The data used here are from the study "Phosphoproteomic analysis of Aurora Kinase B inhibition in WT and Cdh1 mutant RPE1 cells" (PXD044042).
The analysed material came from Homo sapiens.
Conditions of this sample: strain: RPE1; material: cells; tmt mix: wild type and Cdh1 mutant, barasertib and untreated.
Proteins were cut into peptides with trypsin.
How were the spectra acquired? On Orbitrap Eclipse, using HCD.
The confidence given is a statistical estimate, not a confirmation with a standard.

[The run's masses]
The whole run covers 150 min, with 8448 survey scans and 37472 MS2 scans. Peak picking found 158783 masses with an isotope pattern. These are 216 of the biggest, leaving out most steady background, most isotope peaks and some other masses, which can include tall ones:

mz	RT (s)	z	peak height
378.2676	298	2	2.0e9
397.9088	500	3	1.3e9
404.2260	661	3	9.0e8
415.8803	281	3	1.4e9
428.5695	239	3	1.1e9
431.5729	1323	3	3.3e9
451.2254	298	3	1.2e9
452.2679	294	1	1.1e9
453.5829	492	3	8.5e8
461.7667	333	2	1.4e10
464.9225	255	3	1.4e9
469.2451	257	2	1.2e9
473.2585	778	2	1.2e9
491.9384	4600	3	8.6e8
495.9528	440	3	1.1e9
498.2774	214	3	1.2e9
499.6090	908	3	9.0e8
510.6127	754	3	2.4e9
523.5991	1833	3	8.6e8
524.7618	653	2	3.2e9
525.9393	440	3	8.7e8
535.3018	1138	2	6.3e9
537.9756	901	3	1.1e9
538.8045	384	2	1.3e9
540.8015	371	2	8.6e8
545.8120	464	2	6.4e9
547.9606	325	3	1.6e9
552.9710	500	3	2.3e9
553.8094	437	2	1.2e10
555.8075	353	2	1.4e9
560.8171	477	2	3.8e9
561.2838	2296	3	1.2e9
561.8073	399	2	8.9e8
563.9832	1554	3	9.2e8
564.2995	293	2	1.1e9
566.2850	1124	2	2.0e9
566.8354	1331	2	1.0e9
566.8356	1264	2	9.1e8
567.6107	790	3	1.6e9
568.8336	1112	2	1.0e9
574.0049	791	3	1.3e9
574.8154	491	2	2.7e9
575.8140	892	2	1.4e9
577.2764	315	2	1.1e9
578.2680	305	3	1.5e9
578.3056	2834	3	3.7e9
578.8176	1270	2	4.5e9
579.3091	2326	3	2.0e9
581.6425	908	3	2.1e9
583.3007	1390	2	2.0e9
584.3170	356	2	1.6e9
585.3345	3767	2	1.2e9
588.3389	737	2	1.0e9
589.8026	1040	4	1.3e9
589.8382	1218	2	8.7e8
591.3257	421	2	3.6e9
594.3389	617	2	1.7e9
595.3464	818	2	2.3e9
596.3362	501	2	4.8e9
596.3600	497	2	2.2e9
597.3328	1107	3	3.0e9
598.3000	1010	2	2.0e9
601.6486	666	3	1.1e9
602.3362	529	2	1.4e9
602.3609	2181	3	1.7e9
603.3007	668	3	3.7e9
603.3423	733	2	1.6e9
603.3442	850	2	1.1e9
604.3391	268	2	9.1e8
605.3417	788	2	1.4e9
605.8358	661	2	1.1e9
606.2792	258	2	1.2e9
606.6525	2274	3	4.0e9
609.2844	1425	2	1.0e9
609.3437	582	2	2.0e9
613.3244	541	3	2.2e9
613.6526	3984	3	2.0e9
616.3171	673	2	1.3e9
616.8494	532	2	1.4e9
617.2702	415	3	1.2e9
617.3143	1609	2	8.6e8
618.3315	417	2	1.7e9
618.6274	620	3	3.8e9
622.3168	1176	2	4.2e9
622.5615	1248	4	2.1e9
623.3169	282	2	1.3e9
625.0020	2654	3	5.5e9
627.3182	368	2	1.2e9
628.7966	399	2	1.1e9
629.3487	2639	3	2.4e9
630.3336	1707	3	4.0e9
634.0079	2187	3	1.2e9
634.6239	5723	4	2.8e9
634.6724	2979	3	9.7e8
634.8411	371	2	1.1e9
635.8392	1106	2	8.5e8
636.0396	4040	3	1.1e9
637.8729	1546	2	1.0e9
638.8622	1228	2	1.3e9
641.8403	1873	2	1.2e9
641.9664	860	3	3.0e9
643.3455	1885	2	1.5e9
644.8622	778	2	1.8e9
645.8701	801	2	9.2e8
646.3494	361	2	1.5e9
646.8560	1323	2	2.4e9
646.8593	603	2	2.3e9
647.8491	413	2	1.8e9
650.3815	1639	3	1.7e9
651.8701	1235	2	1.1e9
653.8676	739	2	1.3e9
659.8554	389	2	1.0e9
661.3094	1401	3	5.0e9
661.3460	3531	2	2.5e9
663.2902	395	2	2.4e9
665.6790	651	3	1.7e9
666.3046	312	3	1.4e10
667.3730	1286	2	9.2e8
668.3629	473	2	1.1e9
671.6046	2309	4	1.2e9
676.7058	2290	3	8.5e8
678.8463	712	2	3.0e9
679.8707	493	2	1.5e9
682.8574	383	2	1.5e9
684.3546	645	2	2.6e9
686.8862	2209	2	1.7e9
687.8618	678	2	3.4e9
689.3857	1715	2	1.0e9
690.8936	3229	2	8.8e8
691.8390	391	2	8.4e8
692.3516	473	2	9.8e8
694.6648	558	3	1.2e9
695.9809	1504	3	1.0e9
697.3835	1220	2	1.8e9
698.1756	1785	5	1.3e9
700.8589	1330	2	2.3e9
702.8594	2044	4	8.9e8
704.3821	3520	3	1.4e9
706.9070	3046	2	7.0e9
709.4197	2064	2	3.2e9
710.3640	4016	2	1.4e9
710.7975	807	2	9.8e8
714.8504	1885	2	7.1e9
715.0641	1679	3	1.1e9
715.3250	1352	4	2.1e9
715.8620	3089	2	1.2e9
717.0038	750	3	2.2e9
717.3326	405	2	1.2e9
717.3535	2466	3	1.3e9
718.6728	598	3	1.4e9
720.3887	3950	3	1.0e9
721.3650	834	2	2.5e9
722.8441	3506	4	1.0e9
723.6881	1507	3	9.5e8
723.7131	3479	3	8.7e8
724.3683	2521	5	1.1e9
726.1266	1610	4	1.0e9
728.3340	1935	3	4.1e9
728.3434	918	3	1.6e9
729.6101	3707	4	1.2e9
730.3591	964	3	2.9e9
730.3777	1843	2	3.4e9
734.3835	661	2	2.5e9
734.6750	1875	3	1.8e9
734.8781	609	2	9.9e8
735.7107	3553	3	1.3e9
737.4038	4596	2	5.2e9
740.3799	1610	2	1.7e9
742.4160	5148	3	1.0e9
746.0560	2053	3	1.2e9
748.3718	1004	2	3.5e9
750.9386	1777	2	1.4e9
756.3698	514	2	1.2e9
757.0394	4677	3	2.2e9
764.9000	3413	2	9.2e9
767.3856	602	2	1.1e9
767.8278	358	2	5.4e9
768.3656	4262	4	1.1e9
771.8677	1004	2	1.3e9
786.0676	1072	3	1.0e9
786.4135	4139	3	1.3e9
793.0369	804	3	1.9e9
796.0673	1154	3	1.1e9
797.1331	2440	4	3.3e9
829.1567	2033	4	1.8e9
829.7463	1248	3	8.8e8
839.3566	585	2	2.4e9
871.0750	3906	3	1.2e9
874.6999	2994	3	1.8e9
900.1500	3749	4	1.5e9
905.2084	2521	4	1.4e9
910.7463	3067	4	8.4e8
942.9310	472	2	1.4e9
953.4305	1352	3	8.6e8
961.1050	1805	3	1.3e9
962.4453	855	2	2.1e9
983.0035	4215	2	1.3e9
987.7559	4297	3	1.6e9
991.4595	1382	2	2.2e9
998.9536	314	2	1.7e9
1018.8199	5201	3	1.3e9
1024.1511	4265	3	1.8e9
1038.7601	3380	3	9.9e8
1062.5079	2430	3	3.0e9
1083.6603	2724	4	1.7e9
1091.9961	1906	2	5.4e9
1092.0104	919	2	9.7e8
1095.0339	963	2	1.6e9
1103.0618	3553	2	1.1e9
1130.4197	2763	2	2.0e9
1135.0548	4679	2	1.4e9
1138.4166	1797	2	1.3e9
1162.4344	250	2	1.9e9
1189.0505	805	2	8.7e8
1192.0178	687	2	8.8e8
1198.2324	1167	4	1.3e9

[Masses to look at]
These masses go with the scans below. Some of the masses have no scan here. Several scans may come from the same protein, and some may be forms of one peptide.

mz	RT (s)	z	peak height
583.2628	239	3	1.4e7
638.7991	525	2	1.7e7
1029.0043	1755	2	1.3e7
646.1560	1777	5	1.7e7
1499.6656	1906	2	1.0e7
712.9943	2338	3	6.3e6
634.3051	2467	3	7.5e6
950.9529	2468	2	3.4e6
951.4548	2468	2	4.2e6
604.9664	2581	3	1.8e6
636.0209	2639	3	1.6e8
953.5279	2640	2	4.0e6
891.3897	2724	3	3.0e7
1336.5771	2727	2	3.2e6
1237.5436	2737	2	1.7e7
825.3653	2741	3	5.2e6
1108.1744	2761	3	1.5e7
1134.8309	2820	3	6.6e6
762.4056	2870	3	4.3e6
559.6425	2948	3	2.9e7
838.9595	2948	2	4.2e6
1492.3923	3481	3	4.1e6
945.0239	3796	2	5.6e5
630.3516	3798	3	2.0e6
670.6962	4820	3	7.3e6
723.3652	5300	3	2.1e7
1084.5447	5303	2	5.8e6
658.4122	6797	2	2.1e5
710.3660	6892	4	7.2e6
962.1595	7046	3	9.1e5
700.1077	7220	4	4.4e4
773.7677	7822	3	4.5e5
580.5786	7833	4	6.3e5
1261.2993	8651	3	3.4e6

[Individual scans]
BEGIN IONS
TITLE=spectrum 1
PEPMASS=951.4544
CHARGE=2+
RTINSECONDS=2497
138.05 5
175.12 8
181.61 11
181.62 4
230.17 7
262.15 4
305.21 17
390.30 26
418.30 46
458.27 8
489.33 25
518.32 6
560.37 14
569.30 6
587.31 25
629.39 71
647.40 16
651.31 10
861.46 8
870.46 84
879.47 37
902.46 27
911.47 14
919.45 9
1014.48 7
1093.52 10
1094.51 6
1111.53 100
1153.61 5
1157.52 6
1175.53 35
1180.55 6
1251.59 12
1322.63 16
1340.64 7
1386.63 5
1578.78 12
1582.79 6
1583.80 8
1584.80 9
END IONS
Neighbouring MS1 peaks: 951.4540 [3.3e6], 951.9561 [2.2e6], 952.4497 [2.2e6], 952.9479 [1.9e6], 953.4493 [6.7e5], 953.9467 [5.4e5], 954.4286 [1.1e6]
Peak labels:
- y1+ +R, 175.12
- y2+ +S, 262.15
- y5+ +ELM[Oxidation], 651.31
- y10+, 1175.53
- b1+ +[TMTpro]-I, 418.30
- b2+ +A, 489.33
- b3+ +A, 560.37
- b9+, 1251.59
- y4-CH4SO+, 458.27
- y5-CH4SO+, 587.31
- y9-CH4SO+, 1014.48
- y10-CH4SO+, 1111.53
- y10-H2O+, 1157.52
- y13-H3PO4+, 1386.63
- b4-H3PO4+, 629.39
- b9-H3PO4+, 1153.61
- a1+, 390.30
- prec-H3PO4++, 902.46
- prec-CH4SO++, 919.45
- whole tag, 305.21
Top hit: [TMTpro]-IAAS[Phospho]PPNTDELM[Oxidation]SR
Est. probability: 90%
Close rivals: [TMTpro]-IAASPPNT[Phospho]DELM[Oxidation]SR (10%)
Too few site-determining ions to place the modification firmly.
From: TGF-beta-activated kinase 1 and MAP3K7-binding protein 2 (TAB2, Q9NYJ8)

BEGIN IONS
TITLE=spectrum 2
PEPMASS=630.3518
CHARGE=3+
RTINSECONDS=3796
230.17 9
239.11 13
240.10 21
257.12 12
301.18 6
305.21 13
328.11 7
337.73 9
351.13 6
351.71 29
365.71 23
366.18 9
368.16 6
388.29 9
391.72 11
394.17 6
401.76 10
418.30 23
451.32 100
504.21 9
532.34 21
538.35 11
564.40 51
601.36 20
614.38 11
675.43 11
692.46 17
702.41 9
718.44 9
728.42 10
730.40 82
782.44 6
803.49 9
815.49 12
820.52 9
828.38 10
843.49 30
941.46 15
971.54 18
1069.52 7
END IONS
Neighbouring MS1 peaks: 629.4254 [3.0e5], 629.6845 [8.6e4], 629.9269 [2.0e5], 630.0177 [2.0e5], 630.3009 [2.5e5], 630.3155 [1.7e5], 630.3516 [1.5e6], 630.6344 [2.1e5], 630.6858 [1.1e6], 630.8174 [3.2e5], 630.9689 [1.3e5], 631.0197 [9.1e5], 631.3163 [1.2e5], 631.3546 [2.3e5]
Peak labels:
- y1+ +K[TMTpro], 451.32
- y2+ +L, 564.40
- y3+ +Q, 692.46
- y4+ +Q, 820.52
- b1+ +[TMTpro]-L, 418.30
- b2+ +N, 532.34
- b4+ +S[Phospho]E, 828.38
- b5+ +L, 941.46
- b6+ +Q, 1069.52
- y3-NH3+, 675.43
- y4-NH3+, 803.49
- b3-H3PO4+, 601.36
- b4-H3PO4+, 730.40
- b5-H3PO4+, 843.49
- b6-H3PO4+, 971.54
- internal-QQ, 257.12
- whole tag, 305.21
Top hit: [TMTpro]-LNS[Phospho]ELQQQLK[TMTpro]
Est. probability: 99%
From: RalBP1-associated Eps domain-containing protein 1 (REPS1, Q96D71) (or a close relative)

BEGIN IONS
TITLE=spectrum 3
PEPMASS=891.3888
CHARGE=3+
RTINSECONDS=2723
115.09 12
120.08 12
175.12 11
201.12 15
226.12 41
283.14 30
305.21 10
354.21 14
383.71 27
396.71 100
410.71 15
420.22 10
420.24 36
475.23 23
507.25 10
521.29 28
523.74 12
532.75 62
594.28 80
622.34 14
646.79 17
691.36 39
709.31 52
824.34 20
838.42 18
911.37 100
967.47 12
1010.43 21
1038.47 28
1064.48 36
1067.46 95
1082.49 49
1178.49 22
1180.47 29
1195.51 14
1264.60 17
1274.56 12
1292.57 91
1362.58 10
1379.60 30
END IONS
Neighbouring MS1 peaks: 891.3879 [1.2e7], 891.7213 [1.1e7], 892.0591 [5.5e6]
Peak labels:
- y1+ +R, 175.12
- y4+ +TGS, 420.22
- y5+ +S, 507.25
- y6+ +S, 594.28
- y7+ +D, 709.31
- y8+ +D, 824.34
- y9+ +S, 911.37
- y10+ +V, 1010.43
- y11+ +G, 1067.46
- y12+ +Q, 1195.51
- y13+ +P, 1292.57
- y13++, 646.79
- y14+ +S, 1379.60
- b1+ +[TMTpro]-D, 420.24
- b2+ +T, 521.29
- b3+ +T, 622.34
- b7+, 1180.47
- y12-NH3+, 1178.49
- y13-H2O+, 1274.56
- b4-H3PO4+, 691.36
- b5-H3PO4+, 838.42
- b6-H3PO4+, 967.47
- b7-H3PO4+, 1082.49
- b9-H2O+, 1362.58
- internal-IS, 201.12
- internal-PQ, 226.12
- internal-PQG, 283.14
- F immonium, 120.08
- whole tag, 305.21
Top hit: [TMTpro]-DTTS[Phospho]FEDISPQGVSDDSSTGSR
Est. probability: 95%
From: Girdin (CCDC88A, Q3V6T2)

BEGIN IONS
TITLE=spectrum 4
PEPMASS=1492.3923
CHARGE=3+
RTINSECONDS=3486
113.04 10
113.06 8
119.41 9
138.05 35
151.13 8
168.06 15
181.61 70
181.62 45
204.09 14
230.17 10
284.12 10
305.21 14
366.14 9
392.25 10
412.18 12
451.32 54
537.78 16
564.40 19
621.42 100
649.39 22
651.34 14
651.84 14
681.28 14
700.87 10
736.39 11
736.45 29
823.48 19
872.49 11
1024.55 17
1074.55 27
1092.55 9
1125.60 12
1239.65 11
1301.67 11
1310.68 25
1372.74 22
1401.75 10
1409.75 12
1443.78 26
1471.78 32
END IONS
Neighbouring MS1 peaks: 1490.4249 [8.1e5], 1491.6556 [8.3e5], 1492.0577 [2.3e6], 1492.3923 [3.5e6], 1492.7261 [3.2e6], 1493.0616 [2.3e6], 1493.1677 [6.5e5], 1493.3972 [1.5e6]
Peak labels:
- y1+ +K[TMTpro], 451.32
- y2+ +L, 564.40
- y3+ +G, 621.42
- y4+ +N[Deamidated], 736.45
- y5+ +S, 823.48
- y7+ +SN, 1024.55
- y8+ +T, 1125.60
- y9+ +N, 1239.65
- y10+ +A, 1310.68
- y11+ +V, 1409.75
- b1+ +[TMTpro]-S, 392.25
- b3+ +TR, 649.39
- b8+, 1092.55
- b6-H2O+, 872.49
- b8-H2O+, 1074.55
- b8-H2O++, 537.78
- b10-H2O+, 1301.67
- b10-H2O++, 651.34
- b11-H2O++, 700.87
- b12-H2O+, 1471.78
- b12-H2O++, 736.39
- internal-PGE, 284.12
- internal-PGEQ, 412.18
- whole tag, 305.21
- b10-H2O++ 13C, 651.84
Top hit: [TMTpro]-STRPGSSDINVAPGEQGPDQEET[Phospho]NTLVANTSNSN[Deamidated]GLK[TMTpro] at M+1
Est. probability: 90%
From: Proton-coupled zinc antiporter SLC30A1 (SLC30A1, Q9Y6M5)

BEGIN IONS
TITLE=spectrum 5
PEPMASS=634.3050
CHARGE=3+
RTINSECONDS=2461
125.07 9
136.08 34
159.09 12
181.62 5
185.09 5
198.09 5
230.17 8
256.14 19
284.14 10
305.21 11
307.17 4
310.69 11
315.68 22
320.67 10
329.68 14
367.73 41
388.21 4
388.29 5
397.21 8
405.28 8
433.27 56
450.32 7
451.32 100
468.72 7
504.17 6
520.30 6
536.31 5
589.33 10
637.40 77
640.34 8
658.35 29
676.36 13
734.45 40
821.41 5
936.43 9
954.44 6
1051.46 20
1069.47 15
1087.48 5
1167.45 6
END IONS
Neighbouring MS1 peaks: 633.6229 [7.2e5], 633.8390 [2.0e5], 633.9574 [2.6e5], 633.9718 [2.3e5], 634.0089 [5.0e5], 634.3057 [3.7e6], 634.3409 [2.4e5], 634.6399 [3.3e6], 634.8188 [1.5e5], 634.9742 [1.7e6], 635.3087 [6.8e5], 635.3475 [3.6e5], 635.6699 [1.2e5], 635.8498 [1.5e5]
Peak labels:
- y1+ +K[TMTpro], 451.32
- y2+ +W, 637.40
- y3+ +P, 734.45
- y3++, 367.73
- b1+ +[TMTpro]-Q, 433.27
- b2+ +S, 520.30
- b7+, 1167.45
- y2-NH3++, 310.69
- b3-H3PO4+, 589.33
- b4-H3PO4+, 676.36
- b6-H3PO4+, 954.44
- b7-H3PO4+, 1069.47
- a1+, 405.28
- internal-PW-CO, 256.14
- internal-PW, 284.14
- Y immonium, 136.08
- W immonium, 159.09
- whole tag, 305.21
Top hit: [TMTpro]-QSS[Phospho]SYDDPWK[TMTpro]
Est. probability: 75%
Close rivals: [TMTpro]-QSSS[Phospho]YDDPWK[TMTpro] (20%)
Too few site-determining ions to place the modification firmly.
From: RalBP1-associated Eps domain-containing protein 1 (REPS1, Q96D71)

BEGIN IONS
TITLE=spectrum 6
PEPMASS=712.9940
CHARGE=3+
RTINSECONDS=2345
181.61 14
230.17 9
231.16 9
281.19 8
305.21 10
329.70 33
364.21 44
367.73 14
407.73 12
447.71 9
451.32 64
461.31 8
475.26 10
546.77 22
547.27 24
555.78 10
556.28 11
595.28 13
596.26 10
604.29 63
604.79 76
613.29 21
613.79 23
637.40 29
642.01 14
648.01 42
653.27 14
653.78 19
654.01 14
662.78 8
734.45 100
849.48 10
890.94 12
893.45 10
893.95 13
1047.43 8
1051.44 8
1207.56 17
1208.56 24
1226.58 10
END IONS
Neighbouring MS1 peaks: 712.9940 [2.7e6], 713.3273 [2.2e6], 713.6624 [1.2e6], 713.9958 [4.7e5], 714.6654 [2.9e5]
Peak labels:
- y1+ +K[TMTpro], 451.32
- y2+ +W, 637.40
- y3+ +P, 734.45
- y3++, 367.73
- y4+ +D, 849.48
- b1+ +[TMTpro]-R, 461.31
- b1++, 231.16
- y6-NH3++, 555.78
- b3-H3PO4++, 329.70
- b8-H3PO4++, 653.27
- whole tag, 305.21
- y6-NH3++ 13C, 556.28
- b8-H3PO4++ 13C, 653.78
Top hit: [TMTpro]-RQS[Phospho]S[Phospho]SYDDPWK[TMTpro]
Est. probability: 40%
Close rivals: [TMTpro]-RQS[Phospho]SSY[Phospho]DDPWK[TMTpro] (30%); [TMTpro]-RQS[Phospho]SS[Phospho]YDDPWK[TMTpro] (25%)
Too few site-determining ions to place the modification firmly.
From: RalBP1-associated Eps domain-containing protein 1 (REPS1, Q96D71)

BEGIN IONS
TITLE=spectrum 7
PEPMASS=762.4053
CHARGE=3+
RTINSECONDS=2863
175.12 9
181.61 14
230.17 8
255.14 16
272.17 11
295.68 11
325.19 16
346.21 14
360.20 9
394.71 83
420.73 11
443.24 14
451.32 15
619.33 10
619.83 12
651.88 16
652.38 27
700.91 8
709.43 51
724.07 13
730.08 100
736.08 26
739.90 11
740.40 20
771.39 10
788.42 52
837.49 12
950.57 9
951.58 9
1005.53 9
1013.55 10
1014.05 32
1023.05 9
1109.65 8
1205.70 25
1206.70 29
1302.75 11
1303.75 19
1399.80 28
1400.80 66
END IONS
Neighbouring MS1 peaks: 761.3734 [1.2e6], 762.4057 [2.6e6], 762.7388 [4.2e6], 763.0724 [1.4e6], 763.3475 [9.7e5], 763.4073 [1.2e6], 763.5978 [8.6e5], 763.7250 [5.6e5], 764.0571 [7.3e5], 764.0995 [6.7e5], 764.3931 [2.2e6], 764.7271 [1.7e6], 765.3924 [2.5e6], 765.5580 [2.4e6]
Peak labels:
- y1+ +R, 175.12
- y2+ +P, 272.17
- y6+, 709.43
- y7+ +Q, 837.49
- y8+ +L, 950.57
- y11+ +PSA, 1205.70
- y12+ +P, 1302.75
- y12++, 651.88
- y13+ +P, 1399.80
- b2++ +[TMTpro]-ER, 295.68
- b3++ +E, 360.20
- y2-NH3+, 255.14
- b4-H3PO4+, 788.42
- b4-H3PO4++, 394.71
- b5-H3PO4++, 443.24
- b9-H3PO4++, 619.33
- b11-H3PO4++, 739.90
- internal-QPV, 325.19
- b9-H3PO4++ 13C, 619.83
- y8+ 13C, 951.58
- y11+ 13C, 1206.70
Top hit: [TMTpro]-ERES[Phospho]PPPSALQPVQLPR
Est. probability: 99%
From: Myb-related transcription factor, partner of profilin (MYPOP, Q86VE0)

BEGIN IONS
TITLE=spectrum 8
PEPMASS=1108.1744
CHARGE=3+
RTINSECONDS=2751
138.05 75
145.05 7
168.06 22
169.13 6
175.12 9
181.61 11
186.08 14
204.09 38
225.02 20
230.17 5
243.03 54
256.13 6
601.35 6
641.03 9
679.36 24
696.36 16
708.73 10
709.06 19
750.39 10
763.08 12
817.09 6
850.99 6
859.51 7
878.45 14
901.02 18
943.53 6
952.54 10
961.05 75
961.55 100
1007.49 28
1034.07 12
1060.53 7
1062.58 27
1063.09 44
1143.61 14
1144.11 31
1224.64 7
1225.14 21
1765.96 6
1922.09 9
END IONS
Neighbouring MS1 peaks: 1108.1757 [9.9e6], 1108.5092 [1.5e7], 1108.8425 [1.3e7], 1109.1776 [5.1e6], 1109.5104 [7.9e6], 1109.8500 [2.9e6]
Peak labels:
- y1+ +R, 175.12
- y5+, 696.36
- b4+, 679.36
- b5+ +A, 750.39
- b6+ +Q, 878.45
- b7+ +E, 1007.49
- y9-H3PO4+, 1060.53
Top hit: [TMTpro]-TSADAQEPAS[Phospho]PVVSPQQSPPTS[Phospho]PHTWR
Est. probability: 35%
Close rivals: [TMTpro]-TSADAQEPASPVVSPQQS[Phospho]PPTS[Phospho]PHTWR (25%); [TMTpro]-TSADAQEPASPVVS[Phospho]PQQSPPTS[Phospho]PHTWR (15%)
Too few site-determining ions to place the modification firmly.
From: RalBP1-associated Eps domain-containing protein 1 (REPS1, Q96D71), if the peptide is right

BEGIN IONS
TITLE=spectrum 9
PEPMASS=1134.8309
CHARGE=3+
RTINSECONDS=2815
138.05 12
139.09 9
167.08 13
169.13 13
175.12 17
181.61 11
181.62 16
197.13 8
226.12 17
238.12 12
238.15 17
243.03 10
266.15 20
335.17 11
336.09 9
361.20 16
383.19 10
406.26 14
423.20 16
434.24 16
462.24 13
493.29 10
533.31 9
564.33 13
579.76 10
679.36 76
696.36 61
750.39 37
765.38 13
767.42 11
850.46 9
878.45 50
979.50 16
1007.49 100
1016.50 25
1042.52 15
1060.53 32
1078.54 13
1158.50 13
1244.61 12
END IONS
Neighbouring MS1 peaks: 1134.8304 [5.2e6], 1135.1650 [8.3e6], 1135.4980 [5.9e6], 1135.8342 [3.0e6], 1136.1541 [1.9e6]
Peak labels:
- y1+ +R, 175.12
- y2+ +W, 361.20
- y3+ +T, 462.24
- y5+ +PH, 696.36
- y9+, 1158.50
- y9++, 579.76
- b1+ +[TMTpro]-T, 406.26
- b2+ +S, 493.29
- b3+ +A, 564.33
- b4+ +D, 679.36
- b5+ +A, 750.39
- b6+ +Q, 878.45
- b7+ +E, 1007.49
- y6-H3PO4+, 765.38
- y6-H3PO4++, 383.19
- y9-H3PO4+, 1060.53
- b10-H3PO4+, 1244.61
- a6+, 850.46
- a7+, 979.50
- internal-PV-CO, 169.13
- internal-PV, 197.13
- internal-PQ, 226.12
- internal-PAS[Phospho], 336.09
Top hit: [TMTpro]-TSADAQEPAS[Phospho]PVVSPQQS[Phospho]PPTS[Phospho]PHTWR
Est. probability: 65%
Close rivals: [TMTpro]-TSADAQEPAS[Phospho]PVVS[Phospho]PQQSPPTS[Phospho]PHTWR (20%); [TMTpro]-TSADAQEPASPVVS[Phospho]PQQS[Phospho]PPTS[Phospho]PHTWR (15%)
Too few site-determining ions to place the modification firmly.
From: RalBP1-associated Eps domain-containing protein 1 (REPS1, Q96D71)

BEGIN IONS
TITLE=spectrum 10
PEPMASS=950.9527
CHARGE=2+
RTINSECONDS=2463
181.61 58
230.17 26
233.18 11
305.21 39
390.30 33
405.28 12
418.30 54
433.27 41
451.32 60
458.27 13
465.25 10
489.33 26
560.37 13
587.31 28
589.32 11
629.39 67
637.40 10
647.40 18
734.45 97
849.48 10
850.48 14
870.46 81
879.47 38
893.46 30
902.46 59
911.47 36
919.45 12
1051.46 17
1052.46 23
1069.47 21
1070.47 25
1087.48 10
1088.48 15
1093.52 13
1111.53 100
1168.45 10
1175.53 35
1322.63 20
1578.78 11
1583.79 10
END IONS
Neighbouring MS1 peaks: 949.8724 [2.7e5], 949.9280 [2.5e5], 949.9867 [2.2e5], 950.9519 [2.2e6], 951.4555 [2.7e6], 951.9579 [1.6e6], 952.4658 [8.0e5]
Peak labels:
- y1+ +K[TMTpro], 451.32
- y2+ +W, 637.40
- y3+ +P, 734.45
- y4+ +D, 849.48
- b1+ +[TMTpro]-Q, 433.27
- b3-H3PO4+, 589.32
- b7-H3PO4+, 1069.47
- a1+, 405.28
- whole tag, 305.21
- b7-H3PO4+ 13C, 1070.47
Top hit: [TMTpro]-QSS[Phospho]SYDDPWK[TMTpro]
Est. probability: 55%
Close rivals: [TMTpro]-QS[Phospho]SSYDDPWK[TMTpro] (30%); [TMTpro]-QSSS[Phospho]YDDPWK[TMTpro] (10%)
Too few site-determining ions to place the modification firmly.
From: RalBP1-associated Eps domain-containing protein 1 (REPS1, Q96D71)

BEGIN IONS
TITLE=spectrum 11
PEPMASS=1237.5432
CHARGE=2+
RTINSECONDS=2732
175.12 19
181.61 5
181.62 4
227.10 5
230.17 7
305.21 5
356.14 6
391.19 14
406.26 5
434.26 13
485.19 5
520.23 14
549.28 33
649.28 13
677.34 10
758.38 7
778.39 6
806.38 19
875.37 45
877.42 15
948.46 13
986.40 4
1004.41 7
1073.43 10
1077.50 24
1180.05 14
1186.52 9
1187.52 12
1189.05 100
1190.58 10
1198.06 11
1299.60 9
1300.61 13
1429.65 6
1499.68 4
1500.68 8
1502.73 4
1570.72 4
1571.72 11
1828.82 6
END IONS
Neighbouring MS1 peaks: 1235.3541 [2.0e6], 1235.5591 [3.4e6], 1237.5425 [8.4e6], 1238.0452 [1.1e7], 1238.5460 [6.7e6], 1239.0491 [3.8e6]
Peak labels:
- y1+ +R, 175.12
- y3+ +SE, 391.19
- y4+ +E, 520.23
- y5+ +E, 649.28
- y7+ +PE, 875.37
- y8+ +E, 1004.41
- b1+ +[TMTpro]-E, 434.26
- b2+ +D, 549.28
- b3+ +Q, 677.34
- b4+ +E, 806.38
- b5+ +A, 877.42
- b6+ +A, 948.46
- b7+ +E, 1077.50
- b8+ +L, 1190.58
- y8-H2O+, 986.40
- y9-H3PO4+, 1073.43
- y10-H3PO4+, 1186.52
- y11-H3PO4+, 1299.60
- y13-H3PO4+, 1499.68
- y14-H3PO4+, 1570.72
- a1+, 406.26
- a4+, 778.39
- internal-EP, 227.10
- internal-EPE, 356.14
- internal-EPEE, 485.19
- whole tag, 305.21
- y10-H3PO4+ 13C, 1187.52
- y11-H3PO4+ 13C, 1300.61
Top hit: [TMTpro]-EDQEAAELLS[Phospho]EPEEESER
Est. probability: 99%
From: E3 ubiquitin-protein ligase RNF213 (RNF213, Q63HN8)

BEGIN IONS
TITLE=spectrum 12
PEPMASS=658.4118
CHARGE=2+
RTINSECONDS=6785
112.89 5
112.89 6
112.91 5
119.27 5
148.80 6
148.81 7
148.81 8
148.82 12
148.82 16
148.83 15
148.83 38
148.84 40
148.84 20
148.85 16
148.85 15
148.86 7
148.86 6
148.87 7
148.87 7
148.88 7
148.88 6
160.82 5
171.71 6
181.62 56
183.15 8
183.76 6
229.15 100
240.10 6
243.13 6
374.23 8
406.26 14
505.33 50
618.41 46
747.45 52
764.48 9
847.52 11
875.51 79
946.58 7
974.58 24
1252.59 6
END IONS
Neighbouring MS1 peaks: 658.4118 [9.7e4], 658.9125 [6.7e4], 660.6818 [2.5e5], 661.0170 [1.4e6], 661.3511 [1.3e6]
Peak labels:
- y2+ +PI, 229.15
- b1+ +[TMTpro]-T, 406.26
- b2+ +V, 505.33
- b3+ +L, 618.41
- b4+ +E, 747.45
- b5+ +Q, 875.51
- b6+ +V, 974.58
- a5+, 847.52
- a6+, 946.58
- internal-LE, 243.13
Top hit: [TMTpro]-TVLEQVLPI
Est. probability: 99%
From: DnaJ homolog subfamily B member 1 (DNAJB1, P25685)

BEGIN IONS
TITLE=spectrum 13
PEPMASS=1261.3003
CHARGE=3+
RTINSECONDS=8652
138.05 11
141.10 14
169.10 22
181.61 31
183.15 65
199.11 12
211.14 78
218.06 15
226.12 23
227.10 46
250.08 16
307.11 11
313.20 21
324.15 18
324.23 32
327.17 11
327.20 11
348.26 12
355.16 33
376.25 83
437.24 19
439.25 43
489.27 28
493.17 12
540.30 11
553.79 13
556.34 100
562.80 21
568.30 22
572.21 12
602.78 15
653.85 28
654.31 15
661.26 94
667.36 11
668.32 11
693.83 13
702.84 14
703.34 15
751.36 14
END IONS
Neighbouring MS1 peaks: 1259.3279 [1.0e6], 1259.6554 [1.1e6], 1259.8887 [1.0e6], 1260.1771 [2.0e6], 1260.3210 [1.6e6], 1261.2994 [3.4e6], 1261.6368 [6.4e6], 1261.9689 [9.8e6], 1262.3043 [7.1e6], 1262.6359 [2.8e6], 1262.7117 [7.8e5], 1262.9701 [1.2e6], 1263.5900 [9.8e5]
Peak labels: no ion series assigned
Top hit: unidentified

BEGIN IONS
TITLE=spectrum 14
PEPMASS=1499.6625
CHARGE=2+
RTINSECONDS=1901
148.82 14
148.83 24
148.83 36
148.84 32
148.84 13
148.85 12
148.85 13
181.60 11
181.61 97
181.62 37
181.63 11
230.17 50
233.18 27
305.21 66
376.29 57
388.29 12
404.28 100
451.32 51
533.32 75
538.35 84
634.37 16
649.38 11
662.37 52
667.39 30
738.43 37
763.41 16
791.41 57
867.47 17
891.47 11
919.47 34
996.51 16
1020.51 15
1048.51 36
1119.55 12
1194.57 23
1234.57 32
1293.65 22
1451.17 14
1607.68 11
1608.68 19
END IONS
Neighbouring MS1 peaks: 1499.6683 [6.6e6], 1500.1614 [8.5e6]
Peak labels:
- y1+ +K[TMTpro], 451.32
- y2+ +S, 538.35
- y3+ +E, 667.39
- y4+ +A, 738.43
- y5+ +E, 867.47
- y6+ +E, 996.51
- b1+ +[TMTpro]-V, 404.28
- b2+ +E, 533.32
- b3+ +E, 662.37
- b4+ +E, 791.41
- b5+ +Q, 919.47
- b6+ +E, 1048.51
- b7+ +A, 1119.55
- b8+ +D, 1234.57
- b11+ +EED, 1607.68
- y3-H2O+, 649.38
- y8-H3PO4+, 1194.57
- y9-H3PO4+, 1293.65
- a1+, 376.29
- a3+, 634.37
- a4+, 763.41
- a5+, 891.47
- a6+, 1020.51
- whole tag, 305.21
- b11+ 13C, 1608.68
Top hit: [TMTpro]-VEEEQEADEEDVS[Phospho]EEEAESK[TMTpro]
Est. probability: 99%
From: Thioredoxin-related transmembrane protein 1 (TMX1, Q9H3N1)

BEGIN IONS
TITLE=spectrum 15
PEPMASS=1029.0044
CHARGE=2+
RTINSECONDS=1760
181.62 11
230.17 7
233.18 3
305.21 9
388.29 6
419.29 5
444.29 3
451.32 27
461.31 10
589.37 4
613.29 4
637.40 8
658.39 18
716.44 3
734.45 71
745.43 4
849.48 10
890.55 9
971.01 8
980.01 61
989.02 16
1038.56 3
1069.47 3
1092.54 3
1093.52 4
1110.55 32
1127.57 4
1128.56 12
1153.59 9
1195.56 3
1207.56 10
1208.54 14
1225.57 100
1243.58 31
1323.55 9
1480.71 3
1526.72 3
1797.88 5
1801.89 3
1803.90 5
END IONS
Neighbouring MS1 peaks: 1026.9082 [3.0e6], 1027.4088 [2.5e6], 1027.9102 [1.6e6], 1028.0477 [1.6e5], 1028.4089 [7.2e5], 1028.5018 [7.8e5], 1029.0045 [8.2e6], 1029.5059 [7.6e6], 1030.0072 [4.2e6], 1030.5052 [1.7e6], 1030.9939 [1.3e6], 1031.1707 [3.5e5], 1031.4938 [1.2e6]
Peak labels:
- y1+ +K[TMTpro], 451.32
- y2+ +W, 637.40
- y3+ +P, 734.45
- y4+ +D, 849.48
- y6+ +YD, 1127.57
- b1+ +[TMTpro]-R, 461.31
- b2+ +Q, 589.37
- b8+, 1323.55
- y3-H2O+, 716.44
- b3-H3PO4+, 658.39
- b4-H3PO4+, 745.43
- b7-H3PO4+, 1110.55
- b8-H3PO4+, 1225.57
- b8-H3PO4++, 613.29
- prec-H3PO4++, 980.01
- whole tag, 305.21
Top hit: [TMTpro]-RQS[Phospho]SSYDDPWK[TMTpro]
Est. probability: 65%
Close rivals: [TMTpro]-RQSS[Phospho]SYDDPWK[TMTpro] (20%); [TMTpro]-RQSSS[Phospho]YDDPWK[TMTpro] (15%)
Too few site-determining ions to place the modification firmly.
From: RalBP1-associated Eps domain-containing protein 1 (REPS1, Q96D71)

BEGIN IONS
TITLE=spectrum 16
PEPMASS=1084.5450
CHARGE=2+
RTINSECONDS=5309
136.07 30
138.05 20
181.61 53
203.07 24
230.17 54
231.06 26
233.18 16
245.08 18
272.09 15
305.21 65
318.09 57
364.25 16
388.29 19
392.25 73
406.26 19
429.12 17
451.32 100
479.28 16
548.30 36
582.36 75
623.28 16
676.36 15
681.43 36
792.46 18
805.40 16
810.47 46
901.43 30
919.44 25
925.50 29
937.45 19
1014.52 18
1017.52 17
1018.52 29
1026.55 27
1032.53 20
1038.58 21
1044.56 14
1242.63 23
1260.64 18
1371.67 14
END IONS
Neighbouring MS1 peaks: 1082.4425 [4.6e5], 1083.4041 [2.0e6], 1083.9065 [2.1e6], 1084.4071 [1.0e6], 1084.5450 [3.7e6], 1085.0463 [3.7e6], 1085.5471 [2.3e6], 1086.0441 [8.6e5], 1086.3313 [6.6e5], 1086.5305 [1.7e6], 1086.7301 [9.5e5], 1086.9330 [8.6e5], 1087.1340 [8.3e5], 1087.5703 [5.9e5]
Peak labels:
- y1+ +K[TMTpro], 451.32
- y2+ +M, 582.36
- y3+ +V, 681.43
- y4+ +E, 810.47
- y5+ +D, 925.50
- y6+ +L, 1038.58
- b1+ +[TMTpro]-S, 392.25
- b2+ +S, 479.28
- y4-H2O+, 792.46
- b3-H3PO4+, 548.30
- b4-H3PO4+, 676.36
- b5-H3PO4+, 805.40
- b6-H3PO4+, 919.44
- b7-H3PO4+, 1032.53
- b9-H3PO4+, 1260.64
- a1+, 364.25
- internal-DE, 245.08
- whole tag, 305.21
Top hit: [TMTpro]-SSS[Phospho]QENLLDEVMK[TMTpro]
Est. probability: 98%
From: Girdin (CCDC88A, Q3V6T2)

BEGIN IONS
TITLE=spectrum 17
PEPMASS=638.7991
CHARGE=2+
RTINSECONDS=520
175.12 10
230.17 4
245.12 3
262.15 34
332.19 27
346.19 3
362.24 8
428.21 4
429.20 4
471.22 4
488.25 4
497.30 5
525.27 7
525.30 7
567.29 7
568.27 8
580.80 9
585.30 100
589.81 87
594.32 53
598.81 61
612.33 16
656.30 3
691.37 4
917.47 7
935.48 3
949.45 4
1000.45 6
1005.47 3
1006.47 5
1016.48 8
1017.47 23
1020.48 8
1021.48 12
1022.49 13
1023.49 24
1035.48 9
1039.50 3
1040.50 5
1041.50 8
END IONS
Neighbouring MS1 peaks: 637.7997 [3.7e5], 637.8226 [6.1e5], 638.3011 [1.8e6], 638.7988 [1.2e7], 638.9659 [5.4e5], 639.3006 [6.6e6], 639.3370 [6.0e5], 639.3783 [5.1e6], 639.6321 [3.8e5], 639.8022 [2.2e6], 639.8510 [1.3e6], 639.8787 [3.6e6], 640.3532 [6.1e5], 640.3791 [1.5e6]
Peak labels:
- y1+ +R, 175.12
- y2+ +S, 262.15
- y4+ +PE, 488.25
- y5+ +P, 585.30
- b1+ +[TMTpro]-G, 362.24
- b2+ +Y, 525.30
- y2-NH3+, 245.12
- y4-NH3+, 471.22
- y5-H2O+, 567.29
- y5-NH3+, 568.27
- b3-H3PO4+, 594.32
- b4-H3PO4+, 691.37
- b6-H3PO4+, 917.47
- a2+, 497.30
- prec-H3PO4++, 589.81
Top hit: [TMTpro]-GYS[Phospho]PPESR
Est. probability: 99%
From: Isoform 3 of E3 ubiquitin-protein ligase TRIP12 (TRIP12, Q14669-3)

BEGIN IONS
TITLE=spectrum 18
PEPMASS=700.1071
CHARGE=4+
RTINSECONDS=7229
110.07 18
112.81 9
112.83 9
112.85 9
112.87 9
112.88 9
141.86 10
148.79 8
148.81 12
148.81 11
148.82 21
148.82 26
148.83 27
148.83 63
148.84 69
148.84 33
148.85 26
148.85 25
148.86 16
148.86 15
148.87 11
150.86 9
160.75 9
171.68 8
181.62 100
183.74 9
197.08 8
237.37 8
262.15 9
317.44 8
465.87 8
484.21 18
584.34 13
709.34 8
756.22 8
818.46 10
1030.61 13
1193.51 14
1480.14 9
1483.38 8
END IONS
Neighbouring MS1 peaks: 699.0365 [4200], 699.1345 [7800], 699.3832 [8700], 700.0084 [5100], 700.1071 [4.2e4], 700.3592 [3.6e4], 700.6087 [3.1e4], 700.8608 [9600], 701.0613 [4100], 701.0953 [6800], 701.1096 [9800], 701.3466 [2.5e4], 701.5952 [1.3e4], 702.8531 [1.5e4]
Peak labels:
- y2+ +SR, 262.15
- b5+, 818.46
- b7+ +VL, 1030.61
- b8++ +H, 584.34
- y9-H3PO4++, 484.21
- y11-H3PO4+, 1193.51
- H immonium, 110.07
Top hit: [TMTpro]-ISPDTVLHLILPES[Phospho]PGSHEESR
Est. probability: 40%
Close rivals: [TMTpro]-ISPDTVLHLILPESPGS[Phospho]HEESR (25%)
Too few site-determining ions to place the modification firmly.
From: E3 ubiquitin-protein ligase RNF213 (RNF213, Q63HN8), if the peptide is right

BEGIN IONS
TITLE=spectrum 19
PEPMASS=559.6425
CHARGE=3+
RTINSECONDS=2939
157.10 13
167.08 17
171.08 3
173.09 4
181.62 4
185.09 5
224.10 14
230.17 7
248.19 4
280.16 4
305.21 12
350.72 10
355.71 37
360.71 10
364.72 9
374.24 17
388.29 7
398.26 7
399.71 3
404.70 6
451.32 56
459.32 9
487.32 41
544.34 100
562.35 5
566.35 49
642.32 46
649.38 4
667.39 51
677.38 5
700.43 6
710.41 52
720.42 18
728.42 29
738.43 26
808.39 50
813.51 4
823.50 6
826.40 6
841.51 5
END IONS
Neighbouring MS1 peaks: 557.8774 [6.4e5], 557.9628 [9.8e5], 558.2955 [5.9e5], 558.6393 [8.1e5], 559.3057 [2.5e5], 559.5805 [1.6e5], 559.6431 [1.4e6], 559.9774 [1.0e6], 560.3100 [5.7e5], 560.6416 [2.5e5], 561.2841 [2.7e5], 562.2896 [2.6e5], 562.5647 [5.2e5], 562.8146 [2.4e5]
Peak labels:
- y1+ +K[TMTpro], 451.32
- y2+ +D, 566.35
- y3+ +T, 667.39
- y4+ +A, 738.43
- b3+ +[TMTpro]-S[Phospho]LG, 642.32
- b5+ +PS, 826.40
- y3-H2O+, 649.38
- y4-H2O+, 720.42
- y4-H2O++, 360.71
- b2-H3PO4+, 487.32
- b3-H3PO4+, 544.34
- b5-H3PO4+, 728.42
- b5-H2O+, 808.39
- b6-H3PO4+, 841.51
- internal-PS-CO, 157.10
- internal-PS-H2O, 167.08
- internal-AT, 173.09
- internal-PS, 185.09
- whole tag, 305.21
Top hit: [TMTpro]-S[Phospho]LGPSLATDK[TMTpro]
Est. probability: 99%
From: Thioredoxin-related transmembrane protein 1 (TMX1, Q9H3N1)

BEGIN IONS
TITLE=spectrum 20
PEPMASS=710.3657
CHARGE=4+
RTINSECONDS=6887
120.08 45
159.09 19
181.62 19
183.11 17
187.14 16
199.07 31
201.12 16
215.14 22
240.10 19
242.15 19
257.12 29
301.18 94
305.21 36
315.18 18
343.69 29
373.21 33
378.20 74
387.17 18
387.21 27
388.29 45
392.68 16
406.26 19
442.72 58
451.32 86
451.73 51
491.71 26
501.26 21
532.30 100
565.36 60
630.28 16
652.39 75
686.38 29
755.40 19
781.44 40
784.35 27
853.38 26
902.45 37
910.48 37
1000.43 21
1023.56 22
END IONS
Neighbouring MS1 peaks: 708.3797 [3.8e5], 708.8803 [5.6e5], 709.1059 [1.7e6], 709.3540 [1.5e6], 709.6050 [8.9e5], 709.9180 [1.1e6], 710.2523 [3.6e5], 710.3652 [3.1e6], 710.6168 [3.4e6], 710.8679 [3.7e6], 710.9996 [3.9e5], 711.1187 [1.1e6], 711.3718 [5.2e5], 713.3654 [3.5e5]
Peak labels:
- y1+ +K[TMTpro], 451.32
- y2+ +N, 565.36
- y3+ +S, 652.39
- y4+ +E, 781.44
- y5+ +E, 910.48
- y6+ +L, 1023.56
- b1+ +[TMTpro]-T, 406.26
- b3+ +GS[Phospho], 630.28
- b5+ +PG, 784.35
- b7+ +SE, 1000.43
- b3-H3PO4+, 532.30
- b5-H3PO4+, 686.38
- b6-H2O+, 853.38
- b7-H3PO4+, 902.45
- internal-VT-H2O, 183.11
- internal-TL-CO, 187.14
- internal-VT, 201.12
- internal-TL, 215.14
- internal-LQ, 242.15
- internal-QQ, 257.12
- F immonium, 120.08
- whole tag, 305.21
Top hit: [TMTpro]-TGS[Phospho]PGSEVVTLQQFLEESNK[TMTpro]
Est. probability: 99%
From: Girdin (CCDC88A, Q3V6T2)

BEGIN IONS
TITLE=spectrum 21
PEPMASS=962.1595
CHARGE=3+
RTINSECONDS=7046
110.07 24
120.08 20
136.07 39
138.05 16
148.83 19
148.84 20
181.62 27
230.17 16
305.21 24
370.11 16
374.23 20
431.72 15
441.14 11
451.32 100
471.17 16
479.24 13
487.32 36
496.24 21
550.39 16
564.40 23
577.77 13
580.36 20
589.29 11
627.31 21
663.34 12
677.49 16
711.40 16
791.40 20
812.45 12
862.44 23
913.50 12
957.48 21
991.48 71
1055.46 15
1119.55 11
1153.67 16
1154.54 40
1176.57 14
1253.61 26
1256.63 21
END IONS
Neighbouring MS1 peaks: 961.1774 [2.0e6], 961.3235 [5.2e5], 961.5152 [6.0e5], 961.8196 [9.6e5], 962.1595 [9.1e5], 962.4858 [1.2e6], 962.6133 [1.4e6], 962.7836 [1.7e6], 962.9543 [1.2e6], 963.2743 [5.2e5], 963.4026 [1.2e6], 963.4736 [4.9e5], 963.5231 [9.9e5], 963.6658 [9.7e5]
Peak labels: no ion series assigned
Top hit: none found

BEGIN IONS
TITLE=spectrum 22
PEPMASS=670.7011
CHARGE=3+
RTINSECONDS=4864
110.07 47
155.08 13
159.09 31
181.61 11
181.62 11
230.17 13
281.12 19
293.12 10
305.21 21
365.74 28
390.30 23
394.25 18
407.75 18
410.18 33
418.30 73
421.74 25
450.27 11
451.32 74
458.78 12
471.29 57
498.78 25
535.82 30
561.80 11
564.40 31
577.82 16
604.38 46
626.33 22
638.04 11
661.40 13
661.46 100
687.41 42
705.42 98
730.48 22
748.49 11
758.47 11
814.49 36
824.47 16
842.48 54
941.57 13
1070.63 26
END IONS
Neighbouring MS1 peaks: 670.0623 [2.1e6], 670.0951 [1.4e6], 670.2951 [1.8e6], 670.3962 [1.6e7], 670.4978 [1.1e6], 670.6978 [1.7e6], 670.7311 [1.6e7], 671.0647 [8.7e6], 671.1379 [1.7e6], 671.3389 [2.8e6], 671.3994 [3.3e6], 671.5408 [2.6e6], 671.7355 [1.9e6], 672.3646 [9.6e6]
Peak labels:
- y1+ +K[TMTpro], 451.32
- y2+ +L, 564.40
- y3+ +P, 661.46
- b1+ +[TMTpro]-I, 418.30
- b2+ +W, 604.38
- b3+ +T, 705.42
- b4+ +H, 842.48
- b4++, 421.74
- b6++ +PG, 498.78
- y4-H3PO4+, 730.48
- y4-H3PO4++, 365.74
- y5-H3PO4++, 458.78
- y7-H3PO4+, 1070.63
- y7-H3PO4++, 535.82
- b3-H2O+, 687.41
- b4-H2O+, 824.47
- b8-H3PO4++, 626.33
- a1+, 390.30
- a4+, 814.49
- prec-H3PO4+++, 638.04
- internal-PG, 155.08
- H immonium, 110.07
- W immonium, 159.09
- whole tag, 305.21
Top hit: [TMTpro]-IWTHPGWS[Phospho]PLK[TMTpro]
Est. probability: 99%
From: U4/U6 small nuclear ribonucleoprotein Prp4 (PRPF4, O43172)

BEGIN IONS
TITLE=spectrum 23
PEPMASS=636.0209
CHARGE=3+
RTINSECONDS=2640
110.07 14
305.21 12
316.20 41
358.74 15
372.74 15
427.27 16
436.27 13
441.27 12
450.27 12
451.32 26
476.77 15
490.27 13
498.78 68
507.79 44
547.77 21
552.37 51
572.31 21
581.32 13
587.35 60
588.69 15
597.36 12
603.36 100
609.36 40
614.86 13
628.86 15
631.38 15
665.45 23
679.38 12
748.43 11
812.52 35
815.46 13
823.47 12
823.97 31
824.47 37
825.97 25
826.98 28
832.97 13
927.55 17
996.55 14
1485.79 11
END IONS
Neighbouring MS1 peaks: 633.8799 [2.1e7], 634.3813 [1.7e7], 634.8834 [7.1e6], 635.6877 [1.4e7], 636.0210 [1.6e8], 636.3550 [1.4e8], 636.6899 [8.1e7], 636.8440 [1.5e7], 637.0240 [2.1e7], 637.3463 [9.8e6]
Peak labels:
- y1+ +K[TMTpro], 451.32
- y2+ +T, 552.37
- y3+ +L, 665.45
- y4+ +F, 812.52
- y5+ +D, 927.55
- b6++, 547.77
- b3-H3PO4+, 631.38
- b3-H3PO4++, 316.20
- b4-H3PO4++, 372.74
- b5-H3PO4++, 441.27
- b6-H3PO4+, 996.55
- b6-H3PO4++, 498.78
- b7-H3PO4++, 572.31
- b8-H3PO4++, 628.86
- b9-H3PO4++, 679.38
- prec-H3PO4+++, 603.36
- H immonium, 110.07
- whole tag, 305.21
Top hit: [TMTpro]-RTS[Phospho]IHDFLTK[TMTpro]
Est. probability: 85%
Close rivals: [TMTpro]-RT[Phospho]SIHDFLTK[TMTpro] (15%)
Too few site-determining ions to place the modification firmly.
From: Girdin (CCDC88A, Q3V6T2)

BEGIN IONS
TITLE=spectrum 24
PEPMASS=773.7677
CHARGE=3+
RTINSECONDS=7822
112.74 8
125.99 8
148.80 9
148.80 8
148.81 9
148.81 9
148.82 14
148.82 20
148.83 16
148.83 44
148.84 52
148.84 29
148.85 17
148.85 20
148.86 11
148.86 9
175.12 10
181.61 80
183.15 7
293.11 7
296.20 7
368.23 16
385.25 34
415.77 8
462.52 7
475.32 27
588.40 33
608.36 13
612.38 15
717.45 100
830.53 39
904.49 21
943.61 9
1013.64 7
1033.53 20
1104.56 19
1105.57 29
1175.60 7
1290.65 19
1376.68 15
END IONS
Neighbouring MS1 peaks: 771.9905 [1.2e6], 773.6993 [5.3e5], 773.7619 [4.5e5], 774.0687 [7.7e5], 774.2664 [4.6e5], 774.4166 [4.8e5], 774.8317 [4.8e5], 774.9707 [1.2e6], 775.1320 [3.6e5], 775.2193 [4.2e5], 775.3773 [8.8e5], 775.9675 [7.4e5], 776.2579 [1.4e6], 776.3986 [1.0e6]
Peak labels:
- y1+ +R, 175.12
- y3+ +PI, 385.25
- y5+ +NI, 612.38
- y7+ +YE, 904.49
- y8+ +E, 1033.53
- y9+ +A, 1104.56
- y10+ +A, 1175.60
- y12+ +SN, 1376.68
- b2+ +[TMTpro]-GL, 475.32
- b3+ +I, 588.40
- b4+ +E, 717.45
- b5+ +I, 830.53
- b6+ +I, 943.61
- y3-NH3+, 368.23
- internal-EY, 293.11
Top hit: [TMTpro]-GLIEIISNAAEYENIPIR
Est. probability: 99%
From: U5 small nuclear ribonucleoprotein 200 kDa helicase (SNRNP200, O75643)

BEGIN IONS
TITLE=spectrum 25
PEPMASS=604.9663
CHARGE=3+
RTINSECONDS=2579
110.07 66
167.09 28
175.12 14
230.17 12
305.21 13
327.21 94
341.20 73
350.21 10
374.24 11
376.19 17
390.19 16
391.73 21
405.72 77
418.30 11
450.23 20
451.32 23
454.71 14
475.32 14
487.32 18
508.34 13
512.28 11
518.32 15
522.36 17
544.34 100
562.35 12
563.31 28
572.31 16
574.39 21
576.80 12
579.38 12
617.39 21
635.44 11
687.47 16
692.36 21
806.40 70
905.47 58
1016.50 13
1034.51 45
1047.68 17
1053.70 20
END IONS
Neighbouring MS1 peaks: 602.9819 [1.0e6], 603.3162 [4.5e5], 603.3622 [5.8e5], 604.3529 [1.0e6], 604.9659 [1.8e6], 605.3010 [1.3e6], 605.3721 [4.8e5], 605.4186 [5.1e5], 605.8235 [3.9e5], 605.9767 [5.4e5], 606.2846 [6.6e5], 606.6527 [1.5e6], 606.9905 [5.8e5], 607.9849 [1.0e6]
Peak labels:
- y1+ +R, 175.12
- y4+ +TSS, 450.23
- y5+ +L, 563.31
- y6+ +E, 692.36
- y7+ +N, 806.40
- y8+ +V, 905.47
- y9+ +E, 1034.51
- b4++, 390.19
- b5++ +E, 454.71
- y9-H2O+, 1016.50
- b2-H3PO4+, 487.32
- b3-H3PO4+, 544.34
- b4-H3PO4++, 341.20
- b5-H3PO4++, 405.72
- b7-H3PO4++, 512.28
- b8-H3PO4++, 576.80
- prec-H3PO4+++, 572.31
- H immonium, 110.07
- whole tag, 305.21
Top hit: [TMTpro]-S[Phospho]LGHEVNELTSSR
Est. probability: 99%
From: Girdin (CCDC88A, Q3V6T2)

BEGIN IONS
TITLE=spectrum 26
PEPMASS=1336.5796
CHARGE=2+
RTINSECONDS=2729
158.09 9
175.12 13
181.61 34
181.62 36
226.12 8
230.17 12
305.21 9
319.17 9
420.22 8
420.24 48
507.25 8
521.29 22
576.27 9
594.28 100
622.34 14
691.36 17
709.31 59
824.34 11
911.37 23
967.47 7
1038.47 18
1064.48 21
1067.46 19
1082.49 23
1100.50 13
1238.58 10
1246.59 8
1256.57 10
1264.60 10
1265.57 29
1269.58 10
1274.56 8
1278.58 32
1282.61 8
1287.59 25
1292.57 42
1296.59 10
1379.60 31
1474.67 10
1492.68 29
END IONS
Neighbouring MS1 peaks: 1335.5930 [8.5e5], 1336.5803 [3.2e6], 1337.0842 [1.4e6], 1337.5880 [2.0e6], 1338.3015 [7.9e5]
The same neutral mass as scan 3, in a different charge state and at about the same time. Shared peaks include that scan's y5+, y6+, y7+, y8+, y9+, y11+, y13+ and y14+.
Peak labels:
- y1+ +R, 175.12
- y3+ +GS, 319.17
- y4+ +T, 420.22
- y5+ +S, 507.25
- y6+ +S, 594.28
- y7+ +D, 709.31
- y8+ +D, 824.34
- y9+ +S, 911.37
- y11+ +GV, 1067.46
- y13+ +PQ, 1292.57
- y14+ +S, 1379.60
- y15+ +I, 1492.68
- b1+ +[TMTpro]-D, 420.24
- b2+ +T, 521.29
- b3+ +T, 622.34
- y1-NH3+, 158.09
- y6-H2O+, 576.27
- y13-H2O+, 1274.56
- y15-H2O+, 1474.67
- b4-H3PO4+, 691.36
- b6-H3PO4+, 967.47
- b7-H3PO4+, 1082.49
- b9-H3PO4+, 1282.61
- prec-H3PO4++, 1287.59
- internal-PQ, 226.12
- whole tag, 305.21
Top hit: [TMTpro]-DTTS[Phospho]FEDISPQGVSDDSSTGSR
Est. probability: 95%
From: Girdin (CCDC88A, Q3V6T2)

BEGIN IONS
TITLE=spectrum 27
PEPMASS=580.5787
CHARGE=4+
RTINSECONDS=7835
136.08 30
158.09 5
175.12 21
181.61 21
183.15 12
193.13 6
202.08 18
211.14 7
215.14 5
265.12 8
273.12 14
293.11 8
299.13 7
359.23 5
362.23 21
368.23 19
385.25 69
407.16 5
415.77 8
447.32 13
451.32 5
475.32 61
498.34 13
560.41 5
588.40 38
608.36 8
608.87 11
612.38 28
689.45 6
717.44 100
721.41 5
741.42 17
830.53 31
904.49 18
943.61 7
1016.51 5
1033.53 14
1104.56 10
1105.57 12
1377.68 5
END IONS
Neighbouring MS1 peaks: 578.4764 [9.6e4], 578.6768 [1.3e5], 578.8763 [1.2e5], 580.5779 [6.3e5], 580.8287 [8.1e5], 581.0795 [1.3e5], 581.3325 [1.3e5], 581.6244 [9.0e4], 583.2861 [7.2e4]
The same neutral mass as scan 24, at another charge and at about the same time. Recurring here: scan 24's b5+, b6+, y1+, y3+, y5+, y7+, y8+ and y9+.
Peak labels:
- y1+ +R, 175.12
- y3+ +PI, 385.25
- y3++, 193.13
- y4+ +I, 498.34
- y5+ +N, 612.38
- y6+ +E, 741.42
- y7+ +Y, 904.49
- y8+ +E, 1033.53
- y9+ +A, 1104.56
- b1+ +[TMTpro]-G, 362.23
- b2+ +L, 475.32
- b3+ +I, 588.40
- b4+ +E, 717.44
- b5+ +I, 830.53
- b6+ +I, 943.61
- y1-NH3+, 158.09
- y3-NH3+, 368.23
- y8-NH3+, 1016.51
- a2+, 447.32
- a3+, 560.41
- a4+, 689.45
- internal-IP-CO, 183.15
- internal-SN, 202.08
- internal-IP, 211.14
- internal-EY-CO, 265.12
- internal-SNA, 273.12
- internal-EY, 293.11
- internal-YEN, 407.16
- Y immonium, 136.08
- y9+ 13C, 1105.57
Top hit: [TMTpro]-GLIEIISNAAEYENIPIR
Est. probability: 99%
From: U5 small nuclear ribonucleoprotein 200 kDa helicase (SNRNP200, O75643)

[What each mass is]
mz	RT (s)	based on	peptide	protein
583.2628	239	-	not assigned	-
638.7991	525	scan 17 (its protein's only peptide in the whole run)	[TMTpro]-GYS[Phospho]PPESR	TRIP12 (rests on one peptide)
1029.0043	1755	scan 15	[TMTpro]-RQS[Phospho]SSYDDPWK[TMTpro] (site uncertain)	REPS1
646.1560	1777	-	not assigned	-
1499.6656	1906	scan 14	[TMTpro]-VEEEQEADEEDVS[Phospho]EEEAESK[TMTpro]	TMX1
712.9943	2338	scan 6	[TMTpro]-RQS[Phospho]S[Phospho]SYDDPWK[TMTpro] (site uncertain)	REPS1
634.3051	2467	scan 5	[TMTpro]-QSS[Phospho]SYDDPWK[TMTpro] (site uncertain)	REPS1
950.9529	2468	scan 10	[TMTpro]-QSS[Phospho]SYDDPWK[TMTpro] (site uncertain)	REPS1
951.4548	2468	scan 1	[TMTpro]-IAAS[Phospho]PPNTDELM[Oxidation]SR (site uncertain)	TAB2
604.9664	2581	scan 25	[TMTpro]-S[Phospho]LGHEVNELTSSR	CCDC88A
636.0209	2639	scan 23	[TMTpro]-RTS[Phospho]IHDFLTK[TMTpro] (site uncertain)	CCDC88A
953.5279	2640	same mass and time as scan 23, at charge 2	[TMTpro]-RTS[Phospho]IHDFLTK[TMTpro] (site uncertain)	CCDC88A
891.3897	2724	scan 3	[TMTpro]-DTTS[Phospho]FEDISPQGVSDDSSTGSR	CCDC88A
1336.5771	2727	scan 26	[TMTpro]-DTTS[Phospho]FEDISPQGVSDDSSTGSR	CCDC88A
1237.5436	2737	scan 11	[TMTpro]-EDQEAAELLS[Phospho]EPEEESER	RNF213
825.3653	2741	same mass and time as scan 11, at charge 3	[TMTpro]-EDQEAAELLS[Phospho]EPEEESER	RNF213
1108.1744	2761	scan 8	[TMTpro]-TSADAQEPAS[Phospho]PVVSPQQSPPTS[Phospho]PHTWR (only a guess)	REPS1, if the peptide is right
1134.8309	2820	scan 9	[TMTpro]-TSADAQEPAS[Phospho]PVVSPQQS[Phospho]PPTS[Phospho]PHTWR (site uncertain)	REPS1
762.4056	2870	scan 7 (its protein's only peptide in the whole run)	[TMTpro]-ERES[Phospho]PPPSALQPVQLPR	MYPOP (rests on one peptide)
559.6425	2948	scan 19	[TMTpro]-S[Phospho]LGPSLATDK[TMTpro]	TMX1
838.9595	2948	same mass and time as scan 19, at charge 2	[TMTpro]-S[Phospho]LGPSLATDK[TMTpro]	TMX1
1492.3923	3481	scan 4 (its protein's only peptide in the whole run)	[TMTpro]-STRPGSSDINVAPGEQGPDQEET[Phospho]NTLVANTSNSN[Deamidated]GLK[TMTpro] at M+1	SLC30A1 (rests on one peptide)
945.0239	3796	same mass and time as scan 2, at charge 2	[TMTpro]-LNS[Phospho]ELQQQLK[TMTpro]	REPS1 (or a close relative)
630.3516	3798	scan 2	[TMTpro]-LNS[Phospho]ELQQQLK[TMTpro]	REPS1 (or a close relative)
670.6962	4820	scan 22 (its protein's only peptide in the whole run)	[TMTpro]-IWTHPGWS[Phospho]PLK[TMTpro]	PRPF4 (rests on one peptide)
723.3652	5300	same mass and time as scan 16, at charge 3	[TMTpro]-SSS[Phospho]QENLLDEVMK[TMTpro]	CCDC88A
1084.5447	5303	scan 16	[TMTpro]-SSS[Phospho]QENLLDEVMK[TMTpro]	CCDC88A
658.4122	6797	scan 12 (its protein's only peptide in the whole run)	[TMTpro]-TVLEQVLPI	DNAJB1 (rests on one peptide)
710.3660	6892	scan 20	[TMTpro]-TGS[Phospho]PGSEVVTLQQFLEESNK[TMTpro]	CCDC88A
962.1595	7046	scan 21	not assigned	-
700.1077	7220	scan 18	[TMTpro]-ISPDTVLHLILPES[Phospho]PGSHEESR (only a guess)	RNF213, if the peptide is right
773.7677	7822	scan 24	[TMTpro]-GLIEIISNAAEYENIPIR	SNRNP200
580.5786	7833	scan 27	[TMTpro]-GLIEIISNAAEYENIPIR	SNRNP200
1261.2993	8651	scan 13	not assigned	-

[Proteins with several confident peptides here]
- Scans 2, 5, 6, 9, 10 and 15: 4 peptides of RalBP1-associated Eps domain-containing protein 1 (REPS1, Q96D71). These scans cover residues 153-179, 270-280 and 765-774 of its 796 residues. 1 of the peptides could also come from a close relative. Scan 8 may belong here too.
- Scans 3, 16, 20, 23, 25 and 26: 5 peptides of Girdin (CCDC88A, Q3V6T2). These scans cover residues 449-461, 1558-1579, 1673-1692, 1700-1712 and 1818-1827 of its 1871 residues.
- Scans 14 and 19: 2 peptides of Thioredoxin-related transmembrane protein 1 (TMX1, Q9H3N1). These scans cover residues 235-254 and 270-279 of its 280 residues.